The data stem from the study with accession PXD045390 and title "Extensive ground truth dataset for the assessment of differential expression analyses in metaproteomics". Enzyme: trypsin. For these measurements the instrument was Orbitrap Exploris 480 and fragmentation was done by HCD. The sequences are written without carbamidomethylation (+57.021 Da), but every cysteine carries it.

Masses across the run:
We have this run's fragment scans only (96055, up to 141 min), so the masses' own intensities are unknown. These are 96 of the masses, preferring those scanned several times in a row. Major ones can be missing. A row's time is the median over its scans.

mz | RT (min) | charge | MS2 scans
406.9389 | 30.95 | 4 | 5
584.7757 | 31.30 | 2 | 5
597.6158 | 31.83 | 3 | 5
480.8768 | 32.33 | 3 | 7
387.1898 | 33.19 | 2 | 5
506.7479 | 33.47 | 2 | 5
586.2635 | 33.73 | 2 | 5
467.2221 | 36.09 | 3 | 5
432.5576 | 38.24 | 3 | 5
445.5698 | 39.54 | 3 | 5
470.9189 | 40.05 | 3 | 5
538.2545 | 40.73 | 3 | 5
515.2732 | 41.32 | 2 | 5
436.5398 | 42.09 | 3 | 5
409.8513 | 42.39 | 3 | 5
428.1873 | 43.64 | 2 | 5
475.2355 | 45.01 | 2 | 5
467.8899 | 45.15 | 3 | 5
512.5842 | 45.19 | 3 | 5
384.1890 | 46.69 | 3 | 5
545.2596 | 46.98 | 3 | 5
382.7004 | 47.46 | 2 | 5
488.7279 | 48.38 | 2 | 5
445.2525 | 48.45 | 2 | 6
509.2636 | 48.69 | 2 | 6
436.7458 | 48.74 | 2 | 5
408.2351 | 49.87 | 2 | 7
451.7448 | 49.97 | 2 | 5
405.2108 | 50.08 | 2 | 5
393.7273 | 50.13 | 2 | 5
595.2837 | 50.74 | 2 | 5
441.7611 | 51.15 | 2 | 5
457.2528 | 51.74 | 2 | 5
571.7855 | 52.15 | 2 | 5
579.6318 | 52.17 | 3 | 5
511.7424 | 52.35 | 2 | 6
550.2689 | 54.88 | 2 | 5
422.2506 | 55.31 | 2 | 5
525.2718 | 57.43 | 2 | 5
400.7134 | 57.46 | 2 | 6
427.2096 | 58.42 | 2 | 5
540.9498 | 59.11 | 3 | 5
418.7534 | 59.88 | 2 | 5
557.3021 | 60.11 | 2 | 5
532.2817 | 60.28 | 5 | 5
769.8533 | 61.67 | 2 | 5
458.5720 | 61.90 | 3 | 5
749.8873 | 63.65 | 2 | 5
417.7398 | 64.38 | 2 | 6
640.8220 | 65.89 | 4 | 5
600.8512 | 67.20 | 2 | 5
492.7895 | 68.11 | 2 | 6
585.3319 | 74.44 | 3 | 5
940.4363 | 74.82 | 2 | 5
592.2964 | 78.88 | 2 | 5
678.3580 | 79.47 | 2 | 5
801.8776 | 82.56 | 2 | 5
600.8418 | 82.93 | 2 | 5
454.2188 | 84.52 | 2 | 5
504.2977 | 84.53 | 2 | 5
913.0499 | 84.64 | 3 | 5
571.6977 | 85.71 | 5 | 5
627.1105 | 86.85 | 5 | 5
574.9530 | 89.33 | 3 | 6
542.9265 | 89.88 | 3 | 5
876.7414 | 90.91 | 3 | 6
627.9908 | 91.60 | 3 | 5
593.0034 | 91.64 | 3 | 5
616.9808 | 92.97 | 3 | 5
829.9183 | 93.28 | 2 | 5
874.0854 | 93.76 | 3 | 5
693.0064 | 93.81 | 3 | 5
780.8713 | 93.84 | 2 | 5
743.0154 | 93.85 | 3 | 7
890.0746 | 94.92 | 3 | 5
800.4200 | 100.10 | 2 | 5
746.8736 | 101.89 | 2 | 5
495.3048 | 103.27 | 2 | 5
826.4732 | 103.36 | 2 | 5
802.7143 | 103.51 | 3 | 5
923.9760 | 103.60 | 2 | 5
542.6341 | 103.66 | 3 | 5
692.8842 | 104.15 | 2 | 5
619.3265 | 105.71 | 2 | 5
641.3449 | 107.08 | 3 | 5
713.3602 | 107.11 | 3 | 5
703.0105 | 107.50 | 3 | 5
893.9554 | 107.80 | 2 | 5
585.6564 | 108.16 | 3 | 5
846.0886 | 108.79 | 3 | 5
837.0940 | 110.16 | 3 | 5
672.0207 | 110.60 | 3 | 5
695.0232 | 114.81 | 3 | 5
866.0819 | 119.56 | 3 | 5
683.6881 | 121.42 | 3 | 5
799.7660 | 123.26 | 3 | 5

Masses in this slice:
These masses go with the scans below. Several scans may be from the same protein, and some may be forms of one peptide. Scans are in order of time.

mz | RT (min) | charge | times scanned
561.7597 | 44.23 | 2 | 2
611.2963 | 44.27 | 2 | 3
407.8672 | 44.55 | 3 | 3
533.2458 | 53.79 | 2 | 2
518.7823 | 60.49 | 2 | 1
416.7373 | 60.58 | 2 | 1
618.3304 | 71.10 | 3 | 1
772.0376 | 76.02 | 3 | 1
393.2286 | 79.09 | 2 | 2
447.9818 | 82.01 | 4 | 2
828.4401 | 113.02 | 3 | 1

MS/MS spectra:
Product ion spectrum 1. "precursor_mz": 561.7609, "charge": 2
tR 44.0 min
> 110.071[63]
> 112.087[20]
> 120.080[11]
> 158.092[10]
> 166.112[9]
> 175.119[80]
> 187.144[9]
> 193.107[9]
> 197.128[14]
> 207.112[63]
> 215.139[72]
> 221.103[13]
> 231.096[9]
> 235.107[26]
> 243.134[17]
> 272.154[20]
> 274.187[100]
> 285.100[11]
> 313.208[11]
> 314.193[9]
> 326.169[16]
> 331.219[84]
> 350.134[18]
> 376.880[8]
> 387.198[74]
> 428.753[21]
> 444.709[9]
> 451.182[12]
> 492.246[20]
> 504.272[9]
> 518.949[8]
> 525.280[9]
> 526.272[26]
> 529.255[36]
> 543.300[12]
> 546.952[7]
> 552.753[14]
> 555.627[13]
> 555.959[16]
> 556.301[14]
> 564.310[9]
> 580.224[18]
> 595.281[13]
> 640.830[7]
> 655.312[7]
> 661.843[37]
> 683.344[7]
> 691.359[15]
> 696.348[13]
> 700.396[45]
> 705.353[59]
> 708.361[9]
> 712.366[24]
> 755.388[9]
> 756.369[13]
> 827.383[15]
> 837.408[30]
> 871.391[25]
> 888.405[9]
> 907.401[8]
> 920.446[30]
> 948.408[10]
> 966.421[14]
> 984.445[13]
Candidate: SFDTEPDRR
Certainty: confident, 99%
From: Cold shock protein (cspA4, Q1MDP0, Rhizobium johnstonii)
Assignments: y1 = 175.119, y2 = 331.219, y4 = 543.300, y4++ = 272.154, y6++ = 387.198, y7++ = 444.709, b2 = 235.107, b3 = 350.134, b4 = 451.182, b5 = 580.224, b8 = 948.408, y1-NH3 = 158.092, y2-H2O = 313.208, y2-NH3 = 314.193, y4-NH3 = 526.272, y5-NH3 = 655.312, y6-NH3 = 756.369, y7-NH3 = 871.391, a2 = 207.112, parent-H2O++ = 552.753, Imm-R-NH3 = 112.087, Imm-F = 120.080

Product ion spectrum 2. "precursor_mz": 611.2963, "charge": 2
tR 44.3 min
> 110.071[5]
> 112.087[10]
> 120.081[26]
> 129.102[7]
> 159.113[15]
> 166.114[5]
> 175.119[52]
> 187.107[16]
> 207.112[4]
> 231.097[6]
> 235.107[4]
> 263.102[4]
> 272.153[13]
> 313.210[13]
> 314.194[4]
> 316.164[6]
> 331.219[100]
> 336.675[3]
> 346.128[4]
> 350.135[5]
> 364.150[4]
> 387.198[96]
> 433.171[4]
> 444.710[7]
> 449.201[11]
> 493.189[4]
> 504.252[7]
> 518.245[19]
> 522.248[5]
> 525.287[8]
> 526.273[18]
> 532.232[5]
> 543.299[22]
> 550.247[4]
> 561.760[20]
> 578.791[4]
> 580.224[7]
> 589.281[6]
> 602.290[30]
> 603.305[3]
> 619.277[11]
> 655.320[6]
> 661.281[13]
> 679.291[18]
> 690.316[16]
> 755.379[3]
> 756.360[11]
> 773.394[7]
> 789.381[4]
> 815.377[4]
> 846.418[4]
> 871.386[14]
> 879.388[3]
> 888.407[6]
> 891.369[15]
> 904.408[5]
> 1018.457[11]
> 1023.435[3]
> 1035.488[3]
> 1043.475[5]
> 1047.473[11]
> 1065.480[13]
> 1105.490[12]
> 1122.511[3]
Relative to scan 1, this peptide measures about 99.07 Da heavier. Shared peaks include that scan's y1, y2, y4, y6++ and y7++. Shifted by that mass: that scan's b3 to 449.201 (b4 here), b4 to 550.247 (b5 here), b5 to 679.291 (b6 here), b8 to 1047.473 (b9 here).
Candidate: VSFDTEPDRR
Certainty: confident, 99%
From: Cold shock protein (cspA4, Q1MDP0, Rhizobium johnstonii)
Assignments: y1 = 175.119, y2 = 331.219, y4 = 543.299, y5++ = 336.675, y6 = 773.394, y6++ = 387.198, y7 = 888.407, y7++ = 444.710, y8 = 1035.488, y8++ = 518.245, y9 = 1122.511, y9++ = 561.760, b2 = 187.107, b4 = 449.201, b5 = 550.247, b6 = 679.291, b8 = 891.369, b9 = 1047.473, y2-H2O = 313.210, y2-NH3 = 314.194, y4-H2O = 525.287, y4-NH3 = 526.273, y5-NH3 = 655.320, y6-H2O = 755.379, y6-NH3 = 756.360, y7-NH3 = 871.386, y8-NH3 = 1018.457, y9-NH3 = 1105.490, b3-H2O = 316.164, b6-H2O = 661.281, a2 = 159.113, parent-H2O++ = 602.290, int. SF-CO = 207.112, int. TE = 231.097, int. SF = 235.107, int. FD = 263.102, int. SFD = 350.135, int. FDT = 364.150, int. FDTE = 493.189, Imm-R-NH3 = 112.087, Imm-F = 120.081

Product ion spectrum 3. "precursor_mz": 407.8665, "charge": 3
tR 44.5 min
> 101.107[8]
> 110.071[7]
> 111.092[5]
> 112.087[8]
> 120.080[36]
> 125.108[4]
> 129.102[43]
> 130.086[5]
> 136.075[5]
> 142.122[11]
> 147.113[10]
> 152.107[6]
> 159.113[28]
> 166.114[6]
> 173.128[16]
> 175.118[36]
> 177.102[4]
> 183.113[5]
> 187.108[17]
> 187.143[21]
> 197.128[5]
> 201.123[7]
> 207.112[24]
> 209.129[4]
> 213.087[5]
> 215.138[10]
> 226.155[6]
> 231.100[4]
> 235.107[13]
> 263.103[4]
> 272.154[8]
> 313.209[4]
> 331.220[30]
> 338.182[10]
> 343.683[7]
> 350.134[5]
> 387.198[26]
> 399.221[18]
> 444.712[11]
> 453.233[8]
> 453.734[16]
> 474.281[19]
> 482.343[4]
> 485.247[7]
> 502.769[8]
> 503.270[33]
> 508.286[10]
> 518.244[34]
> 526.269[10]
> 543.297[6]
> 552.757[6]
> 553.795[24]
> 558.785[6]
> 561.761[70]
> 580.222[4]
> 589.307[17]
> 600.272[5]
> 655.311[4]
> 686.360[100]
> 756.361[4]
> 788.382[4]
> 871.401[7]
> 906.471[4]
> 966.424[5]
The same neutral mass as scan 2, at another charge and at about the same time. Shared peaks include that scan's b2, y1, y2, y4, y6++, y7++, y8++ and y9++.
Candidate: VSFDTEPDRR
Certainty: confident, 99%
From: Cold shock protein (cspA4, Q1MDP0, Rhizobium johnstonii)
Assignments: y1 = 175.118, y2 = 331.220, y2++ = 166.114, y4 = 543.297, y4++ = 272.154, y6++ = 387.198, y7++ = 444.712, y8++ = 518.244, y9++ = 561.761, b2 = 187.108, y2-H2O = 313.209, y4-NH3 = 526.269, y5-NH3 = 655.311, y6-NH3 = 756.361, y7-NH3 = 871.401, y9-H2O++ = 552.757, a2 = 159.113, int. SFD = 350.134, Imm-R-NH3 = 112.087, Imm-F = 120.080

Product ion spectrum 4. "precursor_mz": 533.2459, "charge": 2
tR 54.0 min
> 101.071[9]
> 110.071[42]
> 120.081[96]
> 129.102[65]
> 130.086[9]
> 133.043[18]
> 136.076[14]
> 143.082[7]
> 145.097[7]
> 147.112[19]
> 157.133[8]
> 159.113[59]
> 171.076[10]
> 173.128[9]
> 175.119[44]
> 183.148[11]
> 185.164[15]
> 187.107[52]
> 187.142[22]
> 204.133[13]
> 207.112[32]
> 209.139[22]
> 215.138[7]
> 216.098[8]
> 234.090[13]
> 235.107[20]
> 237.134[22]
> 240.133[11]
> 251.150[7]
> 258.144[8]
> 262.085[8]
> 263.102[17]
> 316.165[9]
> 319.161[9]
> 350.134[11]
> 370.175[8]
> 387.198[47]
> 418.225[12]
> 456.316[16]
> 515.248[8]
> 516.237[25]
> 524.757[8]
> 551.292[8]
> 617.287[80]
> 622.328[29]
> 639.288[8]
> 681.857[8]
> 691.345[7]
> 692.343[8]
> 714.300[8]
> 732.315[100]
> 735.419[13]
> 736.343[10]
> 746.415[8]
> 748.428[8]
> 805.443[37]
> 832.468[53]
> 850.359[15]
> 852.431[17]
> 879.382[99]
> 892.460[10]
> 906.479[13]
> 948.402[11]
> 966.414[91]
Compared with scan 3, the neutral mass is about 156.10 Da lighter. Shared peaks include that scan's b2 and y1. Moved by the same mass: scan 3's y4 to 387.198 (y3 here).
Candidate: VSFDTEPDR
Certainty: confident, 99%
From: Cold shock protein (cspA4, Q1MDP0, Rhizobium johnstonii)
Assignments: y1 = 175.119, y3 = 387.198, y4 = 516.237, y5 = 617.287, y6 = 732.315, y7 = 879.382, y8 = 966.414, b2 = 187.107, y3-NH3 = 370.175, y6-H2O = 714.300, y8-H2O = 948.402, b3-H2O = 316.165, a2 = 159.113, int. SF-CO = 207.112, int. SF = 235.107, int. FD = 263.102, int. SFD = 350.134, Imm-F = 120.081

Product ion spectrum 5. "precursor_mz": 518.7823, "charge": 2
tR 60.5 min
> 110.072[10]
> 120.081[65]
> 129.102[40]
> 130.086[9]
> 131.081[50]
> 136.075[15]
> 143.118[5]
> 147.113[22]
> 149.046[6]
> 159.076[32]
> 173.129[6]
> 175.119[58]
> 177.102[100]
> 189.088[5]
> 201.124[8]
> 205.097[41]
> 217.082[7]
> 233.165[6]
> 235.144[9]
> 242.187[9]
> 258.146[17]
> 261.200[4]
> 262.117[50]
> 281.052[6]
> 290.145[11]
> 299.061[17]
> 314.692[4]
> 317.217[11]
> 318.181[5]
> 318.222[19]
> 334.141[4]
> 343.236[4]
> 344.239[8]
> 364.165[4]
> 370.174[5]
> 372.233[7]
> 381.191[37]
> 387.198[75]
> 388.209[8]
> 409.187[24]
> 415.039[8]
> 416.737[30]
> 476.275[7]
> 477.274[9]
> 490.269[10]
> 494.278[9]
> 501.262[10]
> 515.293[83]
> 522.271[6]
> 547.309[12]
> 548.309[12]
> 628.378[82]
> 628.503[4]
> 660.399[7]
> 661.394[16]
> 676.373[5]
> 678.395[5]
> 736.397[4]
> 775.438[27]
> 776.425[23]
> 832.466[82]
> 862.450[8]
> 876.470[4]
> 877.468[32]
Candidate: GFGFIKPDR
Certainty: confident, 99%
From: Cold shock protein (cspA4, Q1MDP0, Rhizobium johnstonii)
Assignments: y1 = 175.119, y2 = 290.145, y3 = 387.198, y4 = 515.293, y5 = 628.378, y5++ = 314.692, y6 = 775.438, y7 = 832.466, y7++ = 416.737, y8++ = 490.269, b2 = 205.097, b3 = 262.117, b4 = 409.187, b5 = 522.271, b8 = 862.450, y3-NH3 = 370.174, a2 = 177.102, a4 = 381.191, a5 = 494.278, int. IK = 242.187, int. GFI = 318.181, Imm-F = 120.081

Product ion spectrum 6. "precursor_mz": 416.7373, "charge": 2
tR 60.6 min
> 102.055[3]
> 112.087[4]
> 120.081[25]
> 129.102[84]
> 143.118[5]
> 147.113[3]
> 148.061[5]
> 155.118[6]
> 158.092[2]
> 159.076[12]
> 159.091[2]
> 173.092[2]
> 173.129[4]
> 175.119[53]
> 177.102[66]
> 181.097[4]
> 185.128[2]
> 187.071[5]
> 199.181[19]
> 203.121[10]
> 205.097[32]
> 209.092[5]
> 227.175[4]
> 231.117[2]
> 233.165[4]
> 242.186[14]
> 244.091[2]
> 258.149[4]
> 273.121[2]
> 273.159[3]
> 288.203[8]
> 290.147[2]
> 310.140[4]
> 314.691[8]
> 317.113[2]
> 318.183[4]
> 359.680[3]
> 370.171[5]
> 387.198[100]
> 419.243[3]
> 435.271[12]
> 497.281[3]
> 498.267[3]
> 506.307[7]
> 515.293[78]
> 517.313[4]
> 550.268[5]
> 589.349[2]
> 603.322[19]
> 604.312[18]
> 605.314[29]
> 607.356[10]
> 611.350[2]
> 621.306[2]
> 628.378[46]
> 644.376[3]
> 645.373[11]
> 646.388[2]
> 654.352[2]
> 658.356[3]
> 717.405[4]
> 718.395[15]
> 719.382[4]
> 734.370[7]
Compared with scan 5, the neutral mass is about 204.09 Da lighter. Recurring here: scan 5's b2, y1, y2, y3, y4, y5 and y5++. Moved by the same mass: scan 5's b5 to 318.183 (b3 here), b8 to 658.356 (b6 here).
Candidate: GFIKPDR
Certainty: confident, 98%
From: Cold shock protein (cspA4, Q1MDP0, Rhizobium johnstonii)
Assignments: y1 = 175.119, y2 = 290.147, y3 = 387.198, y4 = 515.293, y4++ = 258.149, y5 = 628.378, y5++ = 314.691, b2 = 205.097, b3 = 318.183, b6 = 658.356, y1-NH3 = 158.092, y2-NH3 = 273.121, y3-NH3 = 370.171, y4-H2O = 497.281, y4-NH3 = 498.267, y5-NH3 = 611.350, a2 = 177.102, int. IK = 242.186, Imm-R-NH3 = 112.087, Imm-F = 120.081

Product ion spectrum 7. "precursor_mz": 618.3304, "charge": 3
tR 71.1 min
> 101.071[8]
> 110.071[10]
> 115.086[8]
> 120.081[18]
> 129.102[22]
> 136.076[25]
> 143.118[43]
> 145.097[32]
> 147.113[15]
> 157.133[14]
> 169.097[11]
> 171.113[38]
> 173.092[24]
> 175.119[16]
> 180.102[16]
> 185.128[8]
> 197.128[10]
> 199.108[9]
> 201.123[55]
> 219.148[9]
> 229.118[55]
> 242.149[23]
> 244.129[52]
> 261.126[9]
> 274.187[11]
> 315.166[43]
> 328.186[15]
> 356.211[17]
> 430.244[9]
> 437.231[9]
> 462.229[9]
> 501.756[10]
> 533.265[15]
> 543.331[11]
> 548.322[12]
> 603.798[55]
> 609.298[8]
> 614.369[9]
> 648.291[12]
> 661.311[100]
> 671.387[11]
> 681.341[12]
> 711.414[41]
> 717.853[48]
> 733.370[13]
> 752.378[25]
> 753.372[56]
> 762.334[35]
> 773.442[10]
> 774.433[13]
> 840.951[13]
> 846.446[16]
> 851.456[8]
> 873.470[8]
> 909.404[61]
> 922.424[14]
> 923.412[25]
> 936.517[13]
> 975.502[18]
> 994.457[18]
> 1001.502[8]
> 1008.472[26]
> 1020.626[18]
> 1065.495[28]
Candidate: TASDGGDTKPVLPALAPSR
Certainty: probable, 90%
From: Uncharacterized protein (RL0459, Q1MM50, Rhizobium johnstonii)
Assignments: y1 = 175.119, y4 = 430.244, y5 = 543.331, y6 = 614.369, y7 = 711.414, y7++ = 356.211, y10 = 1020.626, y17++ = 840.951, b2 = 173.092, a2 = 145.097
Likely interfering peptide: DIVFNDASAER (2+), giving b2 = 229.118, b3 = 328.186, y4 = 462.229, y5 = 533.265, y7 = 762.334, y8 = 909.404, y9 = 1008.472

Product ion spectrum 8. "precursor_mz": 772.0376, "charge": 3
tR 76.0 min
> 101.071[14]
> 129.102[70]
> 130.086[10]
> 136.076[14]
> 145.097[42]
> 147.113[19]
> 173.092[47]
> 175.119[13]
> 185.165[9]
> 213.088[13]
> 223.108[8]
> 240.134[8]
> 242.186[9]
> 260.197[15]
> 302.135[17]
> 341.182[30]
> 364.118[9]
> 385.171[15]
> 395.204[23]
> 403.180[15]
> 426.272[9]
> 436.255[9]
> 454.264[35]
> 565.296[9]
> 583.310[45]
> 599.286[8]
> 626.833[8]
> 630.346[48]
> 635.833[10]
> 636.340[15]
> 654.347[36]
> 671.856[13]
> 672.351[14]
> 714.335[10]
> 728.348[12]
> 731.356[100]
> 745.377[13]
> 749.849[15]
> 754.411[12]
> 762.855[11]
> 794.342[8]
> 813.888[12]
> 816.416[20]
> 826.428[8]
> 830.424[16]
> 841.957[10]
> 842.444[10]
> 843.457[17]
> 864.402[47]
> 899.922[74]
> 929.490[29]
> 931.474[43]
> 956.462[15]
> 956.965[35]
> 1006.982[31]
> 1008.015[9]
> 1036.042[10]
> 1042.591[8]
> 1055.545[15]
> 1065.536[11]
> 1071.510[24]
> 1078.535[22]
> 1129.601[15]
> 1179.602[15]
Candidate: TAETLATQATETRPDFADGYR
Certainty: confident, 99%
From: Uncharacterized protein (RL0459, Q1MM50, Rhizobium johnstonii)
Assignments: y1 = 175.119, y3 = 395.204, y10++ = 599.286, y12++ = 714.335, y13++ = 749.849, y14++ = 813.888, y15++ = 864.402, y16++ = 899.922, y17++ = 956.462, y18++ = 1006.982, y19++ = 1071.510, b2 = 173.092, b3 = 302.135, b4 = 403.180, b8 = 816.416, b4-H2O = 385.171, a2 = 145.097, Imm-Q = 101.071, Imm-Y = 136.076, y17++ isotope = 956.965

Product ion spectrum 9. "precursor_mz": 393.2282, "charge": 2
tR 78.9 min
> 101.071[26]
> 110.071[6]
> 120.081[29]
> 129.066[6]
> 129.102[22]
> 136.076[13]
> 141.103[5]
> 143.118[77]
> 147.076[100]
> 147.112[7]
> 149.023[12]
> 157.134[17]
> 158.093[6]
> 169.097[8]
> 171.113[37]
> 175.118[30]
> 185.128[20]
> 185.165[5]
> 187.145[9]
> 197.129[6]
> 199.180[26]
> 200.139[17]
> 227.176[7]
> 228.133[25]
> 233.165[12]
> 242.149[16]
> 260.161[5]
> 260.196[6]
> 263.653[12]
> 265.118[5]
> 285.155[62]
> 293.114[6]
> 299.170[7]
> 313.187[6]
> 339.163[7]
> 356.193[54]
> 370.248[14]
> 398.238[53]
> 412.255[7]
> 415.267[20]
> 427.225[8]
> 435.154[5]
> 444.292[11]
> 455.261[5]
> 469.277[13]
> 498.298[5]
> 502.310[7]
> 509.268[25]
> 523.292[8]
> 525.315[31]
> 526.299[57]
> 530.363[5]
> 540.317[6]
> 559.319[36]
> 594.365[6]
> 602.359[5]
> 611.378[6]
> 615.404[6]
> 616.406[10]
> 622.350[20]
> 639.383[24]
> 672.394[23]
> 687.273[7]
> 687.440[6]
Candidate: AVNLQIAG
Certainty: confident, 98%
From: Cold shock protein (cspA4, Q1MDP0, Rhizobium johnstonii)
Assignments: y2 = 147.076, y3 = 260.161, b2 = 171.113, b3 = 285.155, b4 = 398.238, b5 = 526.299, b6 = 639.383, y2-H2O = 129.066, y3-H2O = 242.149, b5-NH3 = 509.268, b6-NH3 = 622.350, a2 = 143.118, a4 = 370.248, int. IA-CO = 157.134, int. IA = 185.128, int. NL-CO = 200.139, int. NL = 228.133, int. QIA = 313.187, int. NLQ = 356.193, int. VNLQ = 455.261, int. NLQI = 469.277, Imm-Q = 101.071

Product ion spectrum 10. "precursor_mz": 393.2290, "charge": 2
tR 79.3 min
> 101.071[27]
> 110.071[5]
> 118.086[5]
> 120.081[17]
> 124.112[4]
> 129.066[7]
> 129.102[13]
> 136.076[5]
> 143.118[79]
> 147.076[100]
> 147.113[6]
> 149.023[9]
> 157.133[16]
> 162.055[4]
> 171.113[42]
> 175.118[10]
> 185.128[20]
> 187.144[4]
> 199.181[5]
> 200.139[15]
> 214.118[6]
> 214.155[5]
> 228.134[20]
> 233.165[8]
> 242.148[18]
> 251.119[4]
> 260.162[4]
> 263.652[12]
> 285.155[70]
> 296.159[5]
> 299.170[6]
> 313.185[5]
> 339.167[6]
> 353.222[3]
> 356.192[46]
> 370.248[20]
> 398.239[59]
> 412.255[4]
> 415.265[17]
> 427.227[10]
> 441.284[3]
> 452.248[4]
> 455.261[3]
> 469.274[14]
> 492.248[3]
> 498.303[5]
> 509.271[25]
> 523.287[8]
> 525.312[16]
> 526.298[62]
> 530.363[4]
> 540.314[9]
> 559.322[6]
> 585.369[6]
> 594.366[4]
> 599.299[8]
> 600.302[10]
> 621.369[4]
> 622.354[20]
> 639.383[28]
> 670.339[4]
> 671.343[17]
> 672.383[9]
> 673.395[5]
The same precursor as scan 9 and at about the same time. Recurring here: that scan's b2, b3, b4, b5, b6, y2 and y3.
Candidate: AVNLQIAG
Certainty: probable, 95%
From: Cold shock protein (cspA4, Q1MDP0, Rhizobium johnstonii)
Assignments: y2 = 147.076, y3 = 260.162, b2 = 171.113, b3 = 285.155, b4 = 398.239, b5 = 526.298, b6 = 639.383, y2-H2O = 129.066, y3-H2O = 242.148, b5-NH3 = 509.271, b6-H2O = 621.369, b6-NH3 = 622.354, a2 = 143.118, a5 = 498.303, int. IA-CO = 157.133, int. IA = 185.128, int. NL-CO = 200.139, int. VN = 214.118, int. NL = 228.134, int. QIA = 313.185, int. NLQ = 356.192, int. VNLQ = 455.261, int. NLQI = 469.274, Imm-Q = 101.071

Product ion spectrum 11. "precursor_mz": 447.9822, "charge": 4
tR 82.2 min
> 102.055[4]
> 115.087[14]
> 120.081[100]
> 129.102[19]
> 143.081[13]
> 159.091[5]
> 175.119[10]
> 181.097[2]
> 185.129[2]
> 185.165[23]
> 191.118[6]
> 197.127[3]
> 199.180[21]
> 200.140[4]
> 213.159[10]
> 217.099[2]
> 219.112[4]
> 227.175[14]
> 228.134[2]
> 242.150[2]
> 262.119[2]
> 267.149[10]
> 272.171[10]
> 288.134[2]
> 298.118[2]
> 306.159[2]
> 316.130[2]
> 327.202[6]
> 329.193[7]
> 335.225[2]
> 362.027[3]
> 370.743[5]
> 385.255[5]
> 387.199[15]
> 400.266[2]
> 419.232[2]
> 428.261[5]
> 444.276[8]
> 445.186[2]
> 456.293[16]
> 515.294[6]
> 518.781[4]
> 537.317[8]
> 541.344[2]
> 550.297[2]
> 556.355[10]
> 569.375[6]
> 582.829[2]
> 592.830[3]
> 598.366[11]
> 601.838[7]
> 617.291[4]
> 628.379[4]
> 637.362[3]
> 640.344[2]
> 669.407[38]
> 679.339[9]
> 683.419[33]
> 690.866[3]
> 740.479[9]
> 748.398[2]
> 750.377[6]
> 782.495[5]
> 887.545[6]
Relative to scan 5, this peptide measures about 752.35 Da heavier. Recurring here: scan 5's y1, y3, y4 and y5. Shifted by that mass, divided by the ion's charge: that scan's y5++ to 690.866 (y12++ here).
Candidate: FFNTDKGFGFIKPDR
Certainty: confident, 99%
From: Cold shock protein (cspA4, Q1MDP0, Rhizobium johnstonii)
Assignments: y1 = 175.119, y3 = 387.199, y4 = 515.294, y5 = 628.379, y9++ = 518.781, y10++ = 582.829, y11++ = 640.344, y12++ = 690.866, b13++ = 750.377, a2 = 267.149, int. GFG = 262.119, Imm-F = 120.081
Likely interfering peptide: AAEWFALGVKPR (3+), giving b2 = 143.081, y2 = 272.171, y3 = 400.266, y5 = 556.355, y7 = 740.479, y8 = 887.545

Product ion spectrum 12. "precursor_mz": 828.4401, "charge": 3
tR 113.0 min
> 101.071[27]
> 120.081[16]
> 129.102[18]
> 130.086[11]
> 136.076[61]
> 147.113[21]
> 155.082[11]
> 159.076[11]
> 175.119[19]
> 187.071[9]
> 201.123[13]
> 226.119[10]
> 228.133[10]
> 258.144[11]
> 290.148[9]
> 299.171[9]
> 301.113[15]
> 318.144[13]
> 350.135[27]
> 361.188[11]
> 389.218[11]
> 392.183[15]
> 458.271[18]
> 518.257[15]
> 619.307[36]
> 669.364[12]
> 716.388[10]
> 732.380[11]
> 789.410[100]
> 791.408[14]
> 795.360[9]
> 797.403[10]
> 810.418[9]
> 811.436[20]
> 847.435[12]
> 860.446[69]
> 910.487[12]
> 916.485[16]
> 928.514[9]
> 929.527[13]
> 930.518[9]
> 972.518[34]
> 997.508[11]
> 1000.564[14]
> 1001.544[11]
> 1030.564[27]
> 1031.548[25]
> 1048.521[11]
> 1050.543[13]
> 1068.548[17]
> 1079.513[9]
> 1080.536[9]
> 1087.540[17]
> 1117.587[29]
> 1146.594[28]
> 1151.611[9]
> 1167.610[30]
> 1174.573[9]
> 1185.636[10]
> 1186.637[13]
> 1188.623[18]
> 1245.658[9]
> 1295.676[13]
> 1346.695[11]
Candidate: GGADIFVHISAVQASGLAGLTENQK
Certainty: probable, 90%
From: Cold shock protein (cspA4, Q1MDP0, Rhizobium johnstonii)
Assignments: y1 = 147.113, y3 = 389.218, y4 = 518.257, y5 = 619.307, y6 = 732.380, y7 = 789.410, y8 = 860.446, y10 = 1030.564, y11 = 1117.587, y12 = 1188.623, b4 = 301.113, b8 = 797.403, b9 = 910.487, b10 = 997.508, b11 = 1068.548, b12 = 1167.610, b13 = 1295.676, y1-H2O = 129.102, y1-NH3 = 130.086, y2-NH3 = 258.144, b11-H2O = 1050.543, int. SA = 159.076, int. AD = 187.071, int. IS = 201.123, int. VQ = 228.133, int. AVQ = 299.171, Imm-Q = 101.071, Imm-F = 120.081

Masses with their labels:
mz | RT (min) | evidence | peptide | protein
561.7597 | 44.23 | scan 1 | SFDTEPDRR | cspA4
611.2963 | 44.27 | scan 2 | VSFDTEPDRR | cspA4
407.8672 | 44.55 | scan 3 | VSFDTEPDRR | cspA4
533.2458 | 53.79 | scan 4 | VSFDTEPDR | cspA4
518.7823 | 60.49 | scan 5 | GFGFIKPDR | cspA4
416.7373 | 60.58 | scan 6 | GFIKPDR | cspA4
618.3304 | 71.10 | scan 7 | TASDGGDTKPVLPALAPSR | Uncharacterized protein (Q1MM50)
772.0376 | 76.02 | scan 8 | TAETLATQATETRPDFADGYR | Uncharacterized protein (Q1MM50)
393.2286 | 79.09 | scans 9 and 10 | AVNLQIAG | cspA4
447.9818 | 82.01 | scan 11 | FFNTDKGFGFIKPDR | cspA4
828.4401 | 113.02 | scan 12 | GGADIFVHISAVQASGLAGLTENQK | cspA4

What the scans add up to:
- Scans 1, 2, 3, 4, 5, 6, 9, 10, 11 and 12: 8 peptides of Cold shock protein (cspA4, Q1MDP0, Rhizobium johnstonii). These scans cover residues 9-58 and 64-71 of its 71 residues.
- Scans 7 and 8: 2 peptides of Uncharacterized protein (RL0459, Q1MM50, Rhizobium johnstonii). These scans cover residues 226-244 and 466-486 of its 643 residues.